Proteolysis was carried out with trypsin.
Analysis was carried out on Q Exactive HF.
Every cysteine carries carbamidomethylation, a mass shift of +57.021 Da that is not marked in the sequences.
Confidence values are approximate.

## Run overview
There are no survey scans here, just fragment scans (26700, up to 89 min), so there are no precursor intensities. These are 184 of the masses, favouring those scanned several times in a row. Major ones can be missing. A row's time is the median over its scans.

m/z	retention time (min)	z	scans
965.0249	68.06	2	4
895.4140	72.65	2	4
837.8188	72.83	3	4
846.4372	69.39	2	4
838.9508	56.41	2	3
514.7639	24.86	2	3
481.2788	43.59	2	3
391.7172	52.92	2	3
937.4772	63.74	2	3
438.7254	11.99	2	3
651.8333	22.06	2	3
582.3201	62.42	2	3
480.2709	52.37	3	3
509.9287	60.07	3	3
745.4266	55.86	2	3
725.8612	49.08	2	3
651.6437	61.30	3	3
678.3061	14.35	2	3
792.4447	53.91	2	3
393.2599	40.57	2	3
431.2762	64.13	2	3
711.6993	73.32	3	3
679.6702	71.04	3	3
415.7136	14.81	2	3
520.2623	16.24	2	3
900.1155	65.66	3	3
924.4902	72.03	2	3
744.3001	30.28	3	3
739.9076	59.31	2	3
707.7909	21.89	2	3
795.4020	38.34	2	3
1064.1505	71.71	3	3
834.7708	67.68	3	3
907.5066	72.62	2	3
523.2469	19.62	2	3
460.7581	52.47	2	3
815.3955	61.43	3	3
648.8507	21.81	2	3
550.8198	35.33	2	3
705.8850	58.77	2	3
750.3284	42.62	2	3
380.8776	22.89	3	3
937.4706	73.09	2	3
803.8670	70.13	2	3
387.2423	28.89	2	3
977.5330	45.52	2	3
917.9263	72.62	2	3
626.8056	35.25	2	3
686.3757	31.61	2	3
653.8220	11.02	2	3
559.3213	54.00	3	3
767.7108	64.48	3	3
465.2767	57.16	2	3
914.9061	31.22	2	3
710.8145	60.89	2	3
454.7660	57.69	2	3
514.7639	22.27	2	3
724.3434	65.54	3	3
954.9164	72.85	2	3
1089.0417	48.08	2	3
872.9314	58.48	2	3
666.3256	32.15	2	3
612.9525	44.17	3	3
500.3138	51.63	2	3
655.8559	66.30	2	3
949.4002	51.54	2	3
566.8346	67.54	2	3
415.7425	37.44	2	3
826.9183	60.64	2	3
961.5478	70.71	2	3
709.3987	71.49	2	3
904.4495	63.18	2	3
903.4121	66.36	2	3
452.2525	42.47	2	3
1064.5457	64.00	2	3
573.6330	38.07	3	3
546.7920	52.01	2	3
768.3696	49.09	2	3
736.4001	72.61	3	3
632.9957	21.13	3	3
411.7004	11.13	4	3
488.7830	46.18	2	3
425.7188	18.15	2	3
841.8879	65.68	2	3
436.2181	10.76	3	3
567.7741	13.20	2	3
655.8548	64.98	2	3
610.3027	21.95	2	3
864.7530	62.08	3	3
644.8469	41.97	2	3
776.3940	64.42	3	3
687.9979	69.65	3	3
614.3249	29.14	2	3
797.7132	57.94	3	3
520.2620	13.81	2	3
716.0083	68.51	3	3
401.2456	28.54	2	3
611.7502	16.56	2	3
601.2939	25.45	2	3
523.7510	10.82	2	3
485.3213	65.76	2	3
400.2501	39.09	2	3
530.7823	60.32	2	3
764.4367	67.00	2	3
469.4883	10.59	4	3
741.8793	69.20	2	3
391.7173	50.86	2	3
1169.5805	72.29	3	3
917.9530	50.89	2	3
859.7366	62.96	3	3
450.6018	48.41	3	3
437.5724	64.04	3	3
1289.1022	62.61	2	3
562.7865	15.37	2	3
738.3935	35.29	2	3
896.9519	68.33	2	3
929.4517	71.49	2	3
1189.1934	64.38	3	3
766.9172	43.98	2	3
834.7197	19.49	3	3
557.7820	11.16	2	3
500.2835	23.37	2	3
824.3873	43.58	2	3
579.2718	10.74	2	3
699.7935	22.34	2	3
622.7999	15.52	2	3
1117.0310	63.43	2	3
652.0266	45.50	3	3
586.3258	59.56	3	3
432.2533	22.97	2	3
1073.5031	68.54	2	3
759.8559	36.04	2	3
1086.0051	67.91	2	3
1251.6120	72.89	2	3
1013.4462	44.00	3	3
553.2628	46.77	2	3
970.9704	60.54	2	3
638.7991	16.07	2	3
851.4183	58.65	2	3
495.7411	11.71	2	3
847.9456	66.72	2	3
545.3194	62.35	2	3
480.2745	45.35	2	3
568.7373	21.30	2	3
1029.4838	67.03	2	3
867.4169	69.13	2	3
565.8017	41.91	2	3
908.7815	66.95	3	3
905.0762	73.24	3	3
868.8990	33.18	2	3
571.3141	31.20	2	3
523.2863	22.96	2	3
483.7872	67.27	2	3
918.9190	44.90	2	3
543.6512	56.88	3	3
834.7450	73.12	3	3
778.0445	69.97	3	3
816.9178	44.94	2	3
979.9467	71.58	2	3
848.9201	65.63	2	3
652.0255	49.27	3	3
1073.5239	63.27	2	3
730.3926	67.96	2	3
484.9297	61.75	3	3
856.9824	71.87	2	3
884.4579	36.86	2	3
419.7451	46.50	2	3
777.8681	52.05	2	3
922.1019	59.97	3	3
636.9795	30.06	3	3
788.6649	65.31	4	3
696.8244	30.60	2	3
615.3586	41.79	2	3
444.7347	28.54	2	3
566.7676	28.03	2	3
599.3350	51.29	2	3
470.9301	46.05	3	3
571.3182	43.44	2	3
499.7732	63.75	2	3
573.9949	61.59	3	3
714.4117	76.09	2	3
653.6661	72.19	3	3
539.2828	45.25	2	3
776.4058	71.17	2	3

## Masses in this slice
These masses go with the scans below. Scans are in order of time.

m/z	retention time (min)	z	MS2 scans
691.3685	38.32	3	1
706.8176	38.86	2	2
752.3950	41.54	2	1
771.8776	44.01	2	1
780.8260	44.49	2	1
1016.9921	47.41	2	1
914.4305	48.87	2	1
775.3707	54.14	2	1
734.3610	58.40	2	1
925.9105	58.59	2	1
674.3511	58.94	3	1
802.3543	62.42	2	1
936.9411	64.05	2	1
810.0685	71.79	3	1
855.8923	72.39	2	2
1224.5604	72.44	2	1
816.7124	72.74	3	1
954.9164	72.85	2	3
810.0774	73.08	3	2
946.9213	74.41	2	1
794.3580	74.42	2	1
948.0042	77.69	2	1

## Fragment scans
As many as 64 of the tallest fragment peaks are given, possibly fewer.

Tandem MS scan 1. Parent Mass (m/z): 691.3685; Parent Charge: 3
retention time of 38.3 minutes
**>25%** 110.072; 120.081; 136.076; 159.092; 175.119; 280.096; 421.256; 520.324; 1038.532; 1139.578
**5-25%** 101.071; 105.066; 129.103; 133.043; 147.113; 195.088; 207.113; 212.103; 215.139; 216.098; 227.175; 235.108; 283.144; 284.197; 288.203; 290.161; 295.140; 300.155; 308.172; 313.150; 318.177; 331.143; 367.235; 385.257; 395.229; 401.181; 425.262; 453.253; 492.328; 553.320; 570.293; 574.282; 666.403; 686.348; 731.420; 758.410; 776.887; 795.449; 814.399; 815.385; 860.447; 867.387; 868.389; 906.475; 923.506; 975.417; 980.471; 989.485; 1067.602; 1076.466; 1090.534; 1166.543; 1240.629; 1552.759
Shortlist: {"HGLLVPNTTTDQELQHLR": "confident"}
Assigned peaks:
ion	m/z
y1	175.119
y2	288.203
y3	425.262
y4	553.320
y5	666.403
y6	795.449
y7	923.506
y8	1038.532
y9	1139.578
y9(2+)	570.293
y10	1240.629
y13	1552.759
y13(2+)	776.887
b2	195.088
b3	308.172
b4	421.256
b5	520.324
b7	731.420
y7-17	906.475
y7-18(2+)	453.253
b3-18	290.161
a5	492.328
int PN	212.103
int NT	216.098
int LL	227.175
int GLL	284.197
int PNT-18	295.140
int PNT	313.150
immonium Q	101.071
immonium H	110.072

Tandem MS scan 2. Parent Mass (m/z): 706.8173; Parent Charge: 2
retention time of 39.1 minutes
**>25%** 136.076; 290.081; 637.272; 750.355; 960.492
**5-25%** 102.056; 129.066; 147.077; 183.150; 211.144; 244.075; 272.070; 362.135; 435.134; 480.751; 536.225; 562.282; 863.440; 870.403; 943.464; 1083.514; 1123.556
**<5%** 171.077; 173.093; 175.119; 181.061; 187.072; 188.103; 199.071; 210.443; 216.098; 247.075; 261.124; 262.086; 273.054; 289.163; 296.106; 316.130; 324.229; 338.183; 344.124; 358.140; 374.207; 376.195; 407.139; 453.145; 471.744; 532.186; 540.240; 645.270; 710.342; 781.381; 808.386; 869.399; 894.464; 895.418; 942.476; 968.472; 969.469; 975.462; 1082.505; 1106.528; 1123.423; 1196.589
Shortlist: {"ECYPLLTCSNR": "confident"}
Assigned peaks:
ion	m/z
y1	175.119
y2	289.163
y3	376.195
y4	536.225
y5	637.272
y6	750.355
y7	863.440
y8	960.492
y8(2+)	480.751
y9	1123.556
y9(2+)	562.282
b2	290.081
b3	453.145
y8-18	942.476
y8-17	943.464
y8-18(2+)	471.744
y9-17	1106.528
b2-18	272.070
b3-18	435.134
b4-18	532.186
b5-18	645.270
a1	102.056
a2	262.086
int PL-28	183.150
int PL	211.144
int YP	261.124
int PLL	324.229
int YPL	374.207
immonium Y	136.076

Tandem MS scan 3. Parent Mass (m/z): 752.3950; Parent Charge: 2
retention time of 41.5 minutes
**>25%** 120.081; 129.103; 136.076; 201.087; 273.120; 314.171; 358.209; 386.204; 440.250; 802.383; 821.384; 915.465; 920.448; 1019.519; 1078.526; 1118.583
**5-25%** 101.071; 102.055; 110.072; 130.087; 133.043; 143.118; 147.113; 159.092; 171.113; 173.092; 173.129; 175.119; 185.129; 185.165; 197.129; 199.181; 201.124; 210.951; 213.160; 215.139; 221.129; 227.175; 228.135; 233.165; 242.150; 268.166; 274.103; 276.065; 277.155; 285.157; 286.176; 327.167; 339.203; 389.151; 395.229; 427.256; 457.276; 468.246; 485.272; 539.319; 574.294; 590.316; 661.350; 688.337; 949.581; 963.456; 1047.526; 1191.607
Shortlist: {"TGNLVVVCANSELK": "confident"}
Assigned peaks:
ion	m/z
y1	147.113
y5	590.316
y6	661.350
y7	821.384
y8	920.448
y9	1019.519
y10	1118.583
b3	273.120
b4	386.204
b5	485.272
y1-18	129.103
y1-17	130.087
b5-17	468.246
a4	358.209
a5	457.276
int GNL	285.157
immonium E	102.055
immonium C(cam)	133.043

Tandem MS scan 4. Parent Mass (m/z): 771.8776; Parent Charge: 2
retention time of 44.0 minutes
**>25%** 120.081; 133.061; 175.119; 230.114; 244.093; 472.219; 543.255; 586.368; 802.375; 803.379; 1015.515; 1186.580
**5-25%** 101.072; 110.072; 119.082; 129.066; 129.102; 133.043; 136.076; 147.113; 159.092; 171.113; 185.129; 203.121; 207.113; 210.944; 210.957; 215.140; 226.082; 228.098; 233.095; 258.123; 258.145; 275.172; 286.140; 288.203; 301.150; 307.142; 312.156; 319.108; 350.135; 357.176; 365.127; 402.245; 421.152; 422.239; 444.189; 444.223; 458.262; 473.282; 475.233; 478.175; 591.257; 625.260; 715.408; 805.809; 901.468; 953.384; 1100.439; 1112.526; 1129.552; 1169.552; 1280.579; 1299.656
Shortlist: {"DQLGNNEGELANLR": "confident"}
Assigned peaks:
ion	m/z
y1	175.119
y2	288.203
y3	402.245
y4	473.282
y5	586.368
y6	715.408
y8	901.468
y9	1015.515
y10	1129.552
y11	1186.580
y12	1299.656
b2	244.093
b3	357.176
y10-17	1112.526
y11-17	1169.552
b2-18	226.082
b6-17	625.260
immonium Q	101.072

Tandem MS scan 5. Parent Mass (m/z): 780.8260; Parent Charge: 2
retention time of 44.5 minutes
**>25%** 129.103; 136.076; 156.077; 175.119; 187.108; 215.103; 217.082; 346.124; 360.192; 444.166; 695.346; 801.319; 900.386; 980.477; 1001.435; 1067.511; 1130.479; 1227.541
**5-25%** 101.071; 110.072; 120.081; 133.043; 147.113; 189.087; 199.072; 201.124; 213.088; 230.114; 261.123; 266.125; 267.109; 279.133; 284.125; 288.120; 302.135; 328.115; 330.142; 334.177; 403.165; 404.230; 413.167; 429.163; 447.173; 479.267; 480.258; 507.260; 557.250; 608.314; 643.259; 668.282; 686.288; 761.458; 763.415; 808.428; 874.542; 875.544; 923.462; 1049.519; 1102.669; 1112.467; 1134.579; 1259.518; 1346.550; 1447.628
Shortlist: {"DVSEETVDELCQH": "confident"}
Assigned peaks:
ion	m/z
y1	156.077
y3	444.166
y4	557.250
y5	686.288
y6	801.319
y7	900.386
y8	1001.435
y9	1130.479
y10	1259.518
y11	1346.550
b2	215.103
b3	302.135
y2-18	266.125
y2-17	267.109
y5-18	668.282
y9-18	1112.467
b3-18	284.125
b4-18	413.167
b6-18	643.259
a2	187.108
int SEE-18	328.115
int SEE	346.124
int ELC	403.165
int SEET	447.173
immonium Q	101.071
immonium H	110.072
immonium C(cam)	133.043

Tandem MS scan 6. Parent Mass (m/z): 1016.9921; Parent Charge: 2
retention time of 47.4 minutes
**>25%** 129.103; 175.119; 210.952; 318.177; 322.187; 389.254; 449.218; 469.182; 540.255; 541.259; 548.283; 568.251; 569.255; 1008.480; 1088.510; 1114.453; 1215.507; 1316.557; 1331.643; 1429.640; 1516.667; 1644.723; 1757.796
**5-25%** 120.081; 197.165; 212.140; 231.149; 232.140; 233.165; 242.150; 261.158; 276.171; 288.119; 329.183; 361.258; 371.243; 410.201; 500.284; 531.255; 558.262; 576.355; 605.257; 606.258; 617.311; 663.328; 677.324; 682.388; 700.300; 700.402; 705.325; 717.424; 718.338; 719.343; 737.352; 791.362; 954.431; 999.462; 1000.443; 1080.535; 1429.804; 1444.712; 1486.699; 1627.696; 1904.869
Shortlist: {"KFIQSLTTCYNEPEFR": "confident"}
Assigned peaks:
ion	m/z
y1	175.119
y2	322.187
y4	548.283
y5	677.324
y6	791.362
y7	954.431
y8	1114.453
y9	1215.507
y10	1316.557
y11	1429.640
y12	1516.667
y13	1644.723
y14	1757.796
y15	1904.869
b2	276.171
b3	389.254
b6	717.424
y4-17	531.255
y13-17	1627.696
b3-18	371.243
b4-17	500.284
b6-17	700.402
a3	361.258
precursor-17(2+)	1008.480
int FI-28	233.165
int IQ	242.150
int FI	261.158
int IQS	329.183
immonium F	120.081

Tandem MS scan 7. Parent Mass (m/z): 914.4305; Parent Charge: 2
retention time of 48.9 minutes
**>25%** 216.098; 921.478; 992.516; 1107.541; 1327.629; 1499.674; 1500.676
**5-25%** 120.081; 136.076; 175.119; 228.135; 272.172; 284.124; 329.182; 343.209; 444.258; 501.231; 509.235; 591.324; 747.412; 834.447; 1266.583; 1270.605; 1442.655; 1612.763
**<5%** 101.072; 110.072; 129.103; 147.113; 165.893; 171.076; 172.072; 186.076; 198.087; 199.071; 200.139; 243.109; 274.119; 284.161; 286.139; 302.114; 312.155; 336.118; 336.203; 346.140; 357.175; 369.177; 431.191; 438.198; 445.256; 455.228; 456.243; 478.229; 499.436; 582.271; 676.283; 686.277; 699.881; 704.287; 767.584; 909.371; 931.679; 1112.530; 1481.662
Shortlist: {"TNIGDGYDASSGVFTAPR": "confident"}
Assigned peaks:
ion	m/z
y1	175.119
y2	272.172
y3	343.209
y4	444.258
y5	591.324
y7	747.412
y8	834.447
y9	921.478
y10	992.516
y11	1107.541
y12	1270.605
y13	1327.629
y14	1442.655
y15	1499.674
y16	1612.763
b2	216.098
b3	329.182
b5	501.231
y15-18	1481.662
b2-18	198.087
b2-17	199.071
b3-17	312.155
b4-17	369.177
b7-17	704.287
int NI-28	200.139
int NI	228.135
int IGD	286.139
int DGY	336.118
immonium F	120.081
immonium Y	136.076
y15+i	1500.676

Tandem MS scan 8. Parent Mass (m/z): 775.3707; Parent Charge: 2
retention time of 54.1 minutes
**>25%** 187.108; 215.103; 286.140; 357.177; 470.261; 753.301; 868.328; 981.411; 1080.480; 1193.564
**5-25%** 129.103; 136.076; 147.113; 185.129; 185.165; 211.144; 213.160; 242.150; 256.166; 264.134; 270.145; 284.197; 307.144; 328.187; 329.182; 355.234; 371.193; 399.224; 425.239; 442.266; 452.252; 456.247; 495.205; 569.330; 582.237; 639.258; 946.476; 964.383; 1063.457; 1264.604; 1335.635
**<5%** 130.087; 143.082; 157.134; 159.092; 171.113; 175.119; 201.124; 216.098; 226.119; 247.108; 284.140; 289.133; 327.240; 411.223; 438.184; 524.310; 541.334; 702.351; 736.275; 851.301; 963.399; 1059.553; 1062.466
Shortlist: {"DVAALVIDNGSGMCK": "likely", "DVAAIVIDNGSGMCK": "unlikely"}
Assigned peaks (top candidate):
ion	m/z
y1	147.113
y2	307.144
y3	438.184
y4	495.205
y5	582.237
y6	639.258
y7	753.301
y8	868.328
y9	981.411
y10	1080.480
y11	1193.564
y12	1264.604
y13	1335.635
b2	215.103
b3	286.140
b4	357.177
b5	470.261
b6	569.330
y1-18	129.103
y1-17	130.087
y2-18	289.133
y7-17	736.275
y8-17	851.301
y9-18	963.399
y9-17	964.383
y10-18	1062.466
y10-17	1063.457
b5-18	452.252
a2	187.108
a4	329.182
a5	442.266
a6	541.334
int AA	143.082
int AL-28	157.134
int VA	171.113
int AL	185.129
int LV-28	185.165
int LV	213.160
int VAA	242.150
int AAL	256.166
int ALV	284.197
int VID	328.187
int VAAL	355.234

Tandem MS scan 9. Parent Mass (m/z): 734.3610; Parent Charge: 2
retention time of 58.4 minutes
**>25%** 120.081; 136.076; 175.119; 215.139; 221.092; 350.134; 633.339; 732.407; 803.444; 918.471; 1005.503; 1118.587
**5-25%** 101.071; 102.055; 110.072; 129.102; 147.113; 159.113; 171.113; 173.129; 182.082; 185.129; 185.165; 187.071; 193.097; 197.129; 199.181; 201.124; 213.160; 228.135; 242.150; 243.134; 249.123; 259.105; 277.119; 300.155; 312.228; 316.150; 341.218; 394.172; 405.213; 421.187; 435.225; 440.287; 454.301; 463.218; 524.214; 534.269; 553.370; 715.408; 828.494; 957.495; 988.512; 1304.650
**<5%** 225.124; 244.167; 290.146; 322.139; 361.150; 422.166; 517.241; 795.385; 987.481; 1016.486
Shortlist: {"YGELSDAVVIMDR": "confident"}
Assigned peaks:
ion	m/z
y1	175.119
y2	290.146
y3	421.187
y4	534.269
y5	633.339
y6	732.407
y7	803.444
y8	918.471
y9	1005.503
y10	1118.587
y12	1304.650
b2	221.092
b3	350.134
b4	463.218
y4-17	517.241
a2	193.097
a3	322.139
a4	435.225
int AV	171.113
int LS-28	173.129
int VI-28	185.165
int GE	187.071
int LS	201.124
int VI	213.160
int EL-28	215.139
int EL-18	225.124
int EL	243.134
int GEL	300.155
int VVI	312.228
int LSD	316.150
immonium E	102.055
immonium Y	136.076

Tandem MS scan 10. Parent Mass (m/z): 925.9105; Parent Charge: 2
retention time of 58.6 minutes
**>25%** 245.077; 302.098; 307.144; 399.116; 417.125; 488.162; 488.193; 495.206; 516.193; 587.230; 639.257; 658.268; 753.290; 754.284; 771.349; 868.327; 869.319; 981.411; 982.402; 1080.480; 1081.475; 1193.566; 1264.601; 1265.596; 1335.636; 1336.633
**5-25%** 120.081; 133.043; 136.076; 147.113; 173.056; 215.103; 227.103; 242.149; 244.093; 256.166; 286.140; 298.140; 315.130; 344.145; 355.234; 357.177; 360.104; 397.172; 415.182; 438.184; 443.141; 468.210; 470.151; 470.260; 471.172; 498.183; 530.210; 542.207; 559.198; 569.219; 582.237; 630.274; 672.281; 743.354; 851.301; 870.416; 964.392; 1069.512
Shortlist: {"DDEVQALVIDNGSGMCK": "likely", "DDEQVALVIDNGSGMCK": "unlikely"}
Assigned peaks (top candidate):
ion	m/z
y1	147.113
y2	307.144
y3	438.184
y4	495.206
y5	582.237
y6	639.257
y8	868.327
y9	981.411
y10	1080.480
y11	1193.566
y12	1264.601
b3	360.104
b5	587.230
b6	658.268
b7	771.349
b8	870.416
y8-17	851.301
y9-17	964.392
b5-18	569.219
a6	630.274
a7	743.354
int DE	245.077
int DEV	344.145
int EVQ	357.177
immonium C(cam)	133.043
y10+i	1081.475
y12+i	1265.596

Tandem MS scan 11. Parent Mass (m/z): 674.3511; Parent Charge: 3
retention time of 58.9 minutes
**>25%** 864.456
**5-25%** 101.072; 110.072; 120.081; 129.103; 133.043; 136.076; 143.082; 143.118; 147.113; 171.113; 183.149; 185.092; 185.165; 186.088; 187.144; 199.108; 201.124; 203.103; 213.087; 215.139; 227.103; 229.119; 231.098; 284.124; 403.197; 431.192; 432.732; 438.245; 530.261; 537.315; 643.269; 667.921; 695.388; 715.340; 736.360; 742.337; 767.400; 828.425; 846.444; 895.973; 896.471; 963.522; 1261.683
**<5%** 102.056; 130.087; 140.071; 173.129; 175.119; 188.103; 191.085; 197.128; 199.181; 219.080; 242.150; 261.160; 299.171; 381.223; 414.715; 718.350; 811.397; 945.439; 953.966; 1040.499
Shortlist: {"ETPEGFVGQLVPTEVGPHK": "confident"}
Assigned peaks:
ion	m/z
y1	147.113
y3	381.223
y4	438.245
y5	537.315
y7	767.400
y8	864.456
y8(2+)	432.732
y9	963.522
y12	1261.683
y17(2+)	895.973
b2	231.098
b9	945.439
y1-18	129.103
y1-17	130.087
y8-18	846.444
b2-18	213.087
b6-18	643.269
b7-18	742.337
b10-18	1040.499
a1	102.056
a2	203.103
int TP-28	171.113
int GQ	186.088
int VP	197.128
int TP	199.108
int EV-28	201.124
int PE	227.103
int EV	229.119
int QL	242.150
int PEG	284.124
int GQL	299.171
int PEGF	431.192
int PEGFV	530.261
immonium Q	101.072
immonium H	110.072
immonium F	120.081
y17(2+)+i	896.471

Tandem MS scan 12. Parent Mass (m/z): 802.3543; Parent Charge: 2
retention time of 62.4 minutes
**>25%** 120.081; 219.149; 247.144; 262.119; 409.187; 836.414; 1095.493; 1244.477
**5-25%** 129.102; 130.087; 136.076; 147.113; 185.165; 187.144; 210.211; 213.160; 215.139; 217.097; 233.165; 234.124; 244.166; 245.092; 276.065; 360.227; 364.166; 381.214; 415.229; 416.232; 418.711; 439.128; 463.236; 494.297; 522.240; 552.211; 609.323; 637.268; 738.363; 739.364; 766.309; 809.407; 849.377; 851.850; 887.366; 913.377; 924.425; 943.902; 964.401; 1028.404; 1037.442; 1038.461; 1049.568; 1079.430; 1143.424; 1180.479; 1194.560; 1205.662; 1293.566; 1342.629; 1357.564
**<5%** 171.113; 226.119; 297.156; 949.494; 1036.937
Shortlist: {"VFITDN[Deamidated]FEDM[Oxidation]MPK": "possible", "VFITDN[Deamidated]FEDMM[Oxidation]PK": "possible"}
Assigned peaks (top candidate):
ion	m/z
y1	147.113
y2	244.166
y4	522.240
y5	637.268
y6	766.309
y7	913.377
y8	1028.404
y9	1143.424
y10	1244.477
y11	1357.564
b2	247.144
b3	360.227
y1-18	129.102
y1-17	130.087
y7-64	849.377
y8-64	964.401
y9-64	1079.430
y10-64	1180.479
y11-64	1293.566
a2	219.149
int IT-28	187.144
int IT	215.139
immonium F	120.081

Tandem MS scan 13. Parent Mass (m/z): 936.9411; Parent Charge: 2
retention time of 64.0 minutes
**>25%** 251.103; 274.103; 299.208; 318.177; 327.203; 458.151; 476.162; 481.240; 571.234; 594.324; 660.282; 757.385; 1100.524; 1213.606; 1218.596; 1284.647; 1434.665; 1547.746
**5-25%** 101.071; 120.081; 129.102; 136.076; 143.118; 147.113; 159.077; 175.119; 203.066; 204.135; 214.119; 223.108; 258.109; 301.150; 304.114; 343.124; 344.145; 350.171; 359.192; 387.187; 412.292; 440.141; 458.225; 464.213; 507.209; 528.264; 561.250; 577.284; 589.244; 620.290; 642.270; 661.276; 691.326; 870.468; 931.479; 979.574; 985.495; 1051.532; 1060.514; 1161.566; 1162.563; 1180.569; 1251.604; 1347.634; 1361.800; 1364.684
Shortlist: {"SDTGDIAIDDIYIYNGK": "probable"}
Assigned peaks:
ion	m/z
y1	147.113
y2	204.135
y3	318.177
y4	481.240
y5	594.324
y6	757.385
y7	870.468
y8	985.495
y9	1100.524
y10	1213.606
y11	1284.647
b2	203.066
b3	304.114
b5	476.162
b6	589.244
b7	660.282
y1-18	129.102
y3-17	301.150
y4-17	464.213
b4-18	343.124
b5-18	458.151
b6-18	571.234
b7-18	642.270
a6	561.250
int TG	159.077
int DTG	274.103
int IDD	344.145
int TGDI	387.187
int DDIY	507.209
immonium Y	136.076

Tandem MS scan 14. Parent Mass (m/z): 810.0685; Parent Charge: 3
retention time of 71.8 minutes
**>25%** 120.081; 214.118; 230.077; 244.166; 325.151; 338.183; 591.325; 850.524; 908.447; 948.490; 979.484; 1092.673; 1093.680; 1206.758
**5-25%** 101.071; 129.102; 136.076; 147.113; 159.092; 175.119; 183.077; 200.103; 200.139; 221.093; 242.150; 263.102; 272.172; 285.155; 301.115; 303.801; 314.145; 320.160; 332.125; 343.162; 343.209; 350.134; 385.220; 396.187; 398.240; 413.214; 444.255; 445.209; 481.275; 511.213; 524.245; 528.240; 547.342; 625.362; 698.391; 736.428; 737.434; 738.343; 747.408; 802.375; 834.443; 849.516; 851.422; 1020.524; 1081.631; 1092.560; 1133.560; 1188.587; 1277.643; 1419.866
Shortlist: {"FDSILTNIGNGYNANSGVFTAPR": "confident"}
Assigned peaks:
ion	m/z
y1	175.119
y2	272.172
y3	343.209
y4	444.255
y5	591.325
y7	747.408
y8	834.443
y9	948.490
y11	1133.560
b2	263.102
b3	350.134
y4-17(2+)	214.118
b3-18	332.125
b4-18	445.209
int NIG	285.155
int FTA	320.160
immonium F	120.081
immonium Y	136.076

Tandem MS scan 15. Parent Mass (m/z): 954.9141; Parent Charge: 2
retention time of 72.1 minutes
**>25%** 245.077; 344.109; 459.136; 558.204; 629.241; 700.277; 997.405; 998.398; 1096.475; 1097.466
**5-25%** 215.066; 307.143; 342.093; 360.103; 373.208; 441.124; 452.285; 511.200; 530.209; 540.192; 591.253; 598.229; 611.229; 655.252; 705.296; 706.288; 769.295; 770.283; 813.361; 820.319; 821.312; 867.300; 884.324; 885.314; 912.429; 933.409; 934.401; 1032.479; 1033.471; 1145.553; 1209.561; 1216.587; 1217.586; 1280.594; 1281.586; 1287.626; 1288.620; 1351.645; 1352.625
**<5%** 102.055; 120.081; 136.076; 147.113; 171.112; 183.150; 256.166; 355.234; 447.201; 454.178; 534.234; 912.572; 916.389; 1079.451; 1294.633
Shortlist: {"[Acetyl]-DDEVQALVIDNGSGM[Oxidation]CK": "confident"}
Assigned peaks:
ion	m/z
y1	147.113
y2	307.143
y3	454.178
y4	511.200
y5	598.229
y6	655.252
y7	769.295
y8	884.324
y9	997.405
y10	1096.475
y11	1209.561
y12	1280.594
b5	629.241
b6	700.277
b7	813.361
b8	912.429
y4-64	447.201
y5-64	534.234
y6-64	591.253
y7-64	705.296
y8-64	820.319
y8-17	867.300
y9-64	933.409
y10-64	1032.479
y10-17	1079.451
y11-64	1145.553
b5-18	611.229
a2	245.077
immonium E	102.055

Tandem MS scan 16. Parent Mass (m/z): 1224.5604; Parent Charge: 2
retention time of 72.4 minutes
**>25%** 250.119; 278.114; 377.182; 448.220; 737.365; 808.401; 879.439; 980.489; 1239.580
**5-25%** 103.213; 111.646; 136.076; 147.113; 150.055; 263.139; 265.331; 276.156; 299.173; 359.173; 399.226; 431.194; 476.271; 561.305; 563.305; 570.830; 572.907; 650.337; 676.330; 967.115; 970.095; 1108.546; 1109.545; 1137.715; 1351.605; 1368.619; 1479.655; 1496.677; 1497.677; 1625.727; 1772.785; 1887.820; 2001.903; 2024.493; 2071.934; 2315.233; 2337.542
Shortlist: {"NYVALDFEQEMQTAASSSSLEK": "confident"}
Assigned peaks:
ion	m/z
y1	147.113
y2	276.156
y4	476.271
y5	563.305
y6	650.337
y7	737.365
y8	808.401
y9	879.439
y10	980.489
y11	1108.546
y12	1239.580
y13	1368.619
y14	1496.677
y15	1625.727
y16	1772.785
y17	1887.820
y19	2071.934
b2	278.114
b3	377.182
b4	448.220
b5	561.305
b6	676.330
y13-17	1351.605
y14-17	1479.655
b3-18	359.173
b4-17	431.194
a2	250.119
int YV	263.139
int VALD	399.226
immonium Y	136.076
y11+i	1109.545
y14+i	1497.677

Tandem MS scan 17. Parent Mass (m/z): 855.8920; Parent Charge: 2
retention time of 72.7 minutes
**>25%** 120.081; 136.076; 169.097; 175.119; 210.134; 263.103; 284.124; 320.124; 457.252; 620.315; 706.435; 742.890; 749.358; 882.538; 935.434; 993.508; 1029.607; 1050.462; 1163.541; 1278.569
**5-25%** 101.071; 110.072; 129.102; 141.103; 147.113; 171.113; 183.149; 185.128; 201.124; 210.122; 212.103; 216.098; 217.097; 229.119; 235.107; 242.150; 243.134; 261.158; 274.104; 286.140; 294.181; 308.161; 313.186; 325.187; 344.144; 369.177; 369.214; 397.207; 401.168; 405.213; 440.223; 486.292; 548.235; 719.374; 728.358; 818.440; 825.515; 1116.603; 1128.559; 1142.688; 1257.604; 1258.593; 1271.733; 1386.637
Shortlist: {"FDGLDLDWEYPANR": "confident"}
Assigned peaks:
ion	m/z
y1	175.119
y4	457.252
y5	620.315
y6	749.358
y7	935.434
y8	1050.462
y9	1163.541
y10	1278.569
b2	263.103
b3	320.124
b5	548.235
y4-17	440.223
a2	235.107
int PA-28	141.103
int PA	169.097
int GL	171.113
int LD-28	201.124
int LD	229.119
int DGL	286.140
int DLD	344.144
int DGLD	401.168
immonium F	120.081
immonium Y	136.076

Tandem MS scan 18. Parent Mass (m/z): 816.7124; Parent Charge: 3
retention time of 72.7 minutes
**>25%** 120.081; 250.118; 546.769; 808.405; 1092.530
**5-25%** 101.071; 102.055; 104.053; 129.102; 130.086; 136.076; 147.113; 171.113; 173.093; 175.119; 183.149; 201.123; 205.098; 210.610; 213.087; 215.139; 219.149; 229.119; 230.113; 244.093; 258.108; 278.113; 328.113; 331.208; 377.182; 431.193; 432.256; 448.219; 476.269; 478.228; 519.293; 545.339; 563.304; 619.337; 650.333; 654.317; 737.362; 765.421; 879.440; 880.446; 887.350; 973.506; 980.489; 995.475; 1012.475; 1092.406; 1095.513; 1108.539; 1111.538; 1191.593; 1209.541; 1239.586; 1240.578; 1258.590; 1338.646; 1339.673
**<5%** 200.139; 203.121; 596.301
Same neutral mass as scan 16, in a different charge state and at about the same time. Shared peaks include scan 16's y5, y6, y7, y8, y9, y10, y11 and y12.
Shortlist: {"NYVALDFEQEMQTAASSSSLEK": "confident"}
Assigned peaks:
ion	m/z
y1	147.113
y4	476.269
y5	563.304
y6	650.333
y7	737.362
y8	808.405
y9	879.440
y10	980.489
y11	1108.539
y12	1239.586
b2	278.113
b3	377.182
b4	448.219
b10	1209.541
y1-18	129.102
y1-17	130.086
b4-17	431.193
a2	250.118
int VA	171.113
int TA	173.093
int SL	201.123
int LD	229.119
int QT	230.113
int EQ	258.108
immonium Q	101.071
immonium E	102.055
immonium M	104.053
immonium F	120.081
immonium Y	136.076
y9+i	880.446

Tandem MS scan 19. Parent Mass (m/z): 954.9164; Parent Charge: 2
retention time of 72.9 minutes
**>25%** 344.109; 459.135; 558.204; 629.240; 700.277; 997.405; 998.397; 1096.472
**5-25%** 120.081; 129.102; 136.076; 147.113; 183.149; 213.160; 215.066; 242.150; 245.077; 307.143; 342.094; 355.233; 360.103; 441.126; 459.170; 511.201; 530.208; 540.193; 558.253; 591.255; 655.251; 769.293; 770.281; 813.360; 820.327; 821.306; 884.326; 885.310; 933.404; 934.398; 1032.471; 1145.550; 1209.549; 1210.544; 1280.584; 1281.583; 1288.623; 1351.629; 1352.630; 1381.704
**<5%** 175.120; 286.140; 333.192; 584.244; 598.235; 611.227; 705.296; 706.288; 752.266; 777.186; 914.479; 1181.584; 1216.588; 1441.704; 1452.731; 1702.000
The same precursor as scan 15. Shared peaks include scan 15's y5, y6, y7, y8, y9, y10, y11 and y12.
Shortlist: {"[Acetyl]-DDEVQALVIDNGSGM[Oxidation]CK": "confident"}
Assigned peaks:
ion	m/z
y1	147.113
y2	307.143
y4	511.201
y5	598.235
y6	655.251
y7	769.293
y8	884.326
y9	997.405
y10	1096.472
y11	1209.549
y12	1280.584
b5	629.240
b6	700.277
b7	813.360
y1-18	129.102
y6-64	591.255
y7-64	705.296
y7-17	752.266
y8-64	820.327
y9-64	933.404
y10-64	1032.471
y12-64	1216.588
b5-18	611.227
a2	245.077
y11+i	1210.544
y12+i	1281.583

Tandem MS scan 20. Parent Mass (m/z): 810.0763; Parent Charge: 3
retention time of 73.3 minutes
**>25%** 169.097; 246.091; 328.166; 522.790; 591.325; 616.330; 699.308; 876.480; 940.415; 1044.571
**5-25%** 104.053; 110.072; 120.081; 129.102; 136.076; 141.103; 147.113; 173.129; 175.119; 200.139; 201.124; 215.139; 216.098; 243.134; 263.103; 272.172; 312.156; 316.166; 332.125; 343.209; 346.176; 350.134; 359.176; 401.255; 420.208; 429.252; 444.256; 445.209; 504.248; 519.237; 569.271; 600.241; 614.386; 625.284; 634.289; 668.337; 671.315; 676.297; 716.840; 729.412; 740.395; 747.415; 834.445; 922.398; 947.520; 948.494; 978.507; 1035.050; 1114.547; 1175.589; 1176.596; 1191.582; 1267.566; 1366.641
The same precursor as scan 14, but 2 min later. Recurring here: scan 14's y1, y2, y3, y4, y5, y7, y8 and y9.
Shortlist: {"FDSILTNIGNGYNANSGVFTAPR": "probable"}
Assigned peaks:
ion	m/z
y1	175.119
y2	272.172
y3	343.209
y4	444.256
y5	591.325
y7	747.415
y8	834.445
y9	948.494
b2	263.103
b3	350.134
b3-18	332.125
b4-18	445.209
b11-18	1114.547
immonium F	120.081
immonium Y	136.076

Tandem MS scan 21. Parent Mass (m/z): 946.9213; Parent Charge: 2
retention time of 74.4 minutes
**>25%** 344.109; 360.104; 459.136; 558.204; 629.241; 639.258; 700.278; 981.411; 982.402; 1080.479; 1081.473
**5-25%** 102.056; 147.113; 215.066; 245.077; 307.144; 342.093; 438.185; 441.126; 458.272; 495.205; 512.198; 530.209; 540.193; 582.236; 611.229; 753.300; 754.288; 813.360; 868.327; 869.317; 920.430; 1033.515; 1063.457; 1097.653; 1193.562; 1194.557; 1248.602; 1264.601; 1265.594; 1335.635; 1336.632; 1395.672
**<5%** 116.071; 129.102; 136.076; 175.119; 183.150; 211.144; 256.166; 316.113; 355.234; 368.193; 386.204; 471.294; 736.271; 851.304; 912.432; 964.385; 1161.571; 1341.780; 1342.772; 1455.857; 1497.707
Relative to scan 15, the neutral mass is about 15.99 Da lighter. Recurring here: scan 15's b5, b6, b7, b8, y1 and y2. Shifted by that mass: scan 15's y3 to 438.185, y4 to 495.205, y5 to 582.236, y6 to 639.258, y7 to 753.300.
Shortlist: {"[Acetyl]-DDEVQALVIDNGSGMCK": "confident"}
Assigned peaks:
ion	m/z
y1	147.113
y2	307.144
y3	438.185
y4	495.205
y5	582.236
y6	639.258
y7	753.300
y8	868.327
y9	981.411
y10	1080.479
y11	1193.562
y12	1264.601
b5	629.241
b6	700.278
b7	813.360
b8	912.432
y1-18	129.102
y7-17	736.271
y8-17	851.304
y9-17	964.385
y10-17	1063.457
b5-18	611.229
a2	245.077
immonium E	102.056
y11+i	1194.557
y12+i	1265.594

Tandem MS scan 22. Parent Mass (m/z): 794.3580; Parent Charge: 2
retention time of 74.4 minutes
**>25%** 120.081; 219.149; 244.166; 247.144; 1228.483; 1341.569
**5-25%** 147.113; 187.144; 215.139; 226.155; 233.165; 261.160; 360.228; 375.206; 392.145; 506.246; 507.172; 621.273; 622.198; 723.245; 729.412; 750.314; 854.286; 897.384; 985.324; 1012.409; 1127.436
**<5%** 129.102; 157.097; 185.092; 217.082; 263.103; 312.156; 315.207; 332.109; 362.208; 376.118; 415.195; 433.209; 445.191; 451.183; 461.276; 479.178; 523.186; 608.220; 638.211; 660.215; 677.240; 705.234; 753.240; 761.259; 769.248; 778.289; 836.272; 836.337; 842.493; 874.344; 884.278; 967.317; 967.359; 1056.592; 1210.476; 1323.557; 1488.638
Shortlist: {"VFITDN[Deamidated]FEDMMPK": "confident"}
Assigned peaks:
ion	m/z
y1	147.113
y2	244.166
y3	375.206
y4	506.246
y5	621.273
y6	750.314
y7	897.384
y8	1012.409
y9	1127.436
y10	1228.483
y11	1341.569
y12	1488.638
b2	247.144
b3	360.228
b4	461.276
y1-18	129.102
y2-18	226.155
y10-18	1210.476
y11-18	1323.557
a2	219.149
int IT-28	187.144
int IT	215.139
int TD	217.082
int FI-28	233.165
int FI	261.160
int N[Deamidated]F	263.103
int TDN[Deamidated]	332.109
int FIT	362.208
int EDM	376.118
int N[Deamidated]FE	392.145
int ITDN[Deamidated]	445.191
int TDN[Deamidated]F	479.178
int DN[Deamidated]FE	507.172
int FEDM	523.186
immonium F	120.081

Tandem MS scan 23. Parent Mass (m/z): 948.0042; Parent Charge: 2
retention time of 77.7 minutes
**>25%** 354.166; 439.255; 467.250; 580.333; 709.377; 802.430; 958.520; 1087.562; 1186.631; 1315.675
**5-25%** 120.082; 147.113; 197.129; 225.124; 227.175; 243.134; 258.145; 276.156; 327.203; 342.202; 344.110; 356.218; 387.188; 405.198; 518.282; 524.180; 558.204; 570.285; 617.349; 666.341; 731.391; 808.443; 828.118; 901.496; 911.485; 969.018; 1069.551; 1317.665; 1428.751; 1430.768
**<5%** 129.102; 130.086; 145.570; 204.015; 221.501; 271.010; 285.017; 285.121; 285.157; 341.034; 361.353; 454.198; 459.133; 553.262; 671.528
Shortlist: {"[Gln->pyro-Glu]-QLELLEVEGVANVIEEK": "confident"}
Assigned peaks:
ion	m/z
y1	147.113
y2	276.156
y3	405.198
y4	518.282
y5	617.349
y6	731.391
y7	802.430
y8	901.496
y9	958.520
y10	1087.562
y11	1186.631
y12	1315.675
y13	1428.751
b2	225.124
b3	354.166
b4	467.250
b5	580.333
b6	709.377
b7	808.443
y1-18	129.102
y1-17	130.086
y2-18	258.145
y3-18	387.188
y10-18	1069.551
a2	197.129
a4	439.255
int LL	227.175
int LE	243.134
int VAN	285.157
int NVI	327.203
int LEV	342.202
int LEL	356.218

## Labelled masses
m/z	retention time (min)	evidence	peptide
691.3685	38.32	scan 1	HGLLVPNTTTDQELQHLR
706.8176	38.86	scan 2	ECYPLLTCSNR
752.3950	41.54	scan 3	TGNLVVVCANSELK
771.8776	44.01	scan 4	DQLGNNEGELANLR
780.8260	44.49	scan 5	DVSEETVDELCQH
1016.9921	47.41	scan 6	KFIQSLTTCYNEPEFR
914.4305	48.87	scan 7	TNIGDGYDASSGVFTAPR
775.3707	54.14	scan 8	DVAALVIDNGSGMCK (I or L uncertain)
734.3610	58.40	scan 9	YGELSDAVVIMDR
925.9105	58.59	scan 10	DDEVQALVIDNGSGMCK (uncertain)
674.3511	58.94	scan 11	ETPEGFVGQLVPTEVGPHK
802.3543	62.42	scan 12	VFITDN[Deamidated]FEDM[Oxidation]MPK (site uncertain)
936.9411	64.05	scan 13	SDTGDIAIDDIYIYNGK
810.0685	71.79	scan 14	FDSILTNIGNGYNANSGVFTAPR
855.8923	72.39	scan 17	FDGLDLDWEYPANR
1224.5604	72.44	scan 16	NYVALDFEQEMQTAASSSSLEK
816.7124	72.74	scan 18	NYVALDFEQEMQTAASSSSLEK
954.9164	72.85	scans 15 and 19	[Acetyl]-DDEVQALVIDNGSGM[Oxidation]CK
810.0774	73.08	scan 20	FDSILTNIGNGYNANSGVFTAPR
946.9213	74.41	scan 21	[Acetyl]-DDEVQALVIDNGSGMCK
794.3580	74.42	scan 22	VFITDN[Deamidated]FEDMMPK
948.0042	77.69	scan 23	[Gln->pyro-Glu]-QLELLEVEGVANVIEEK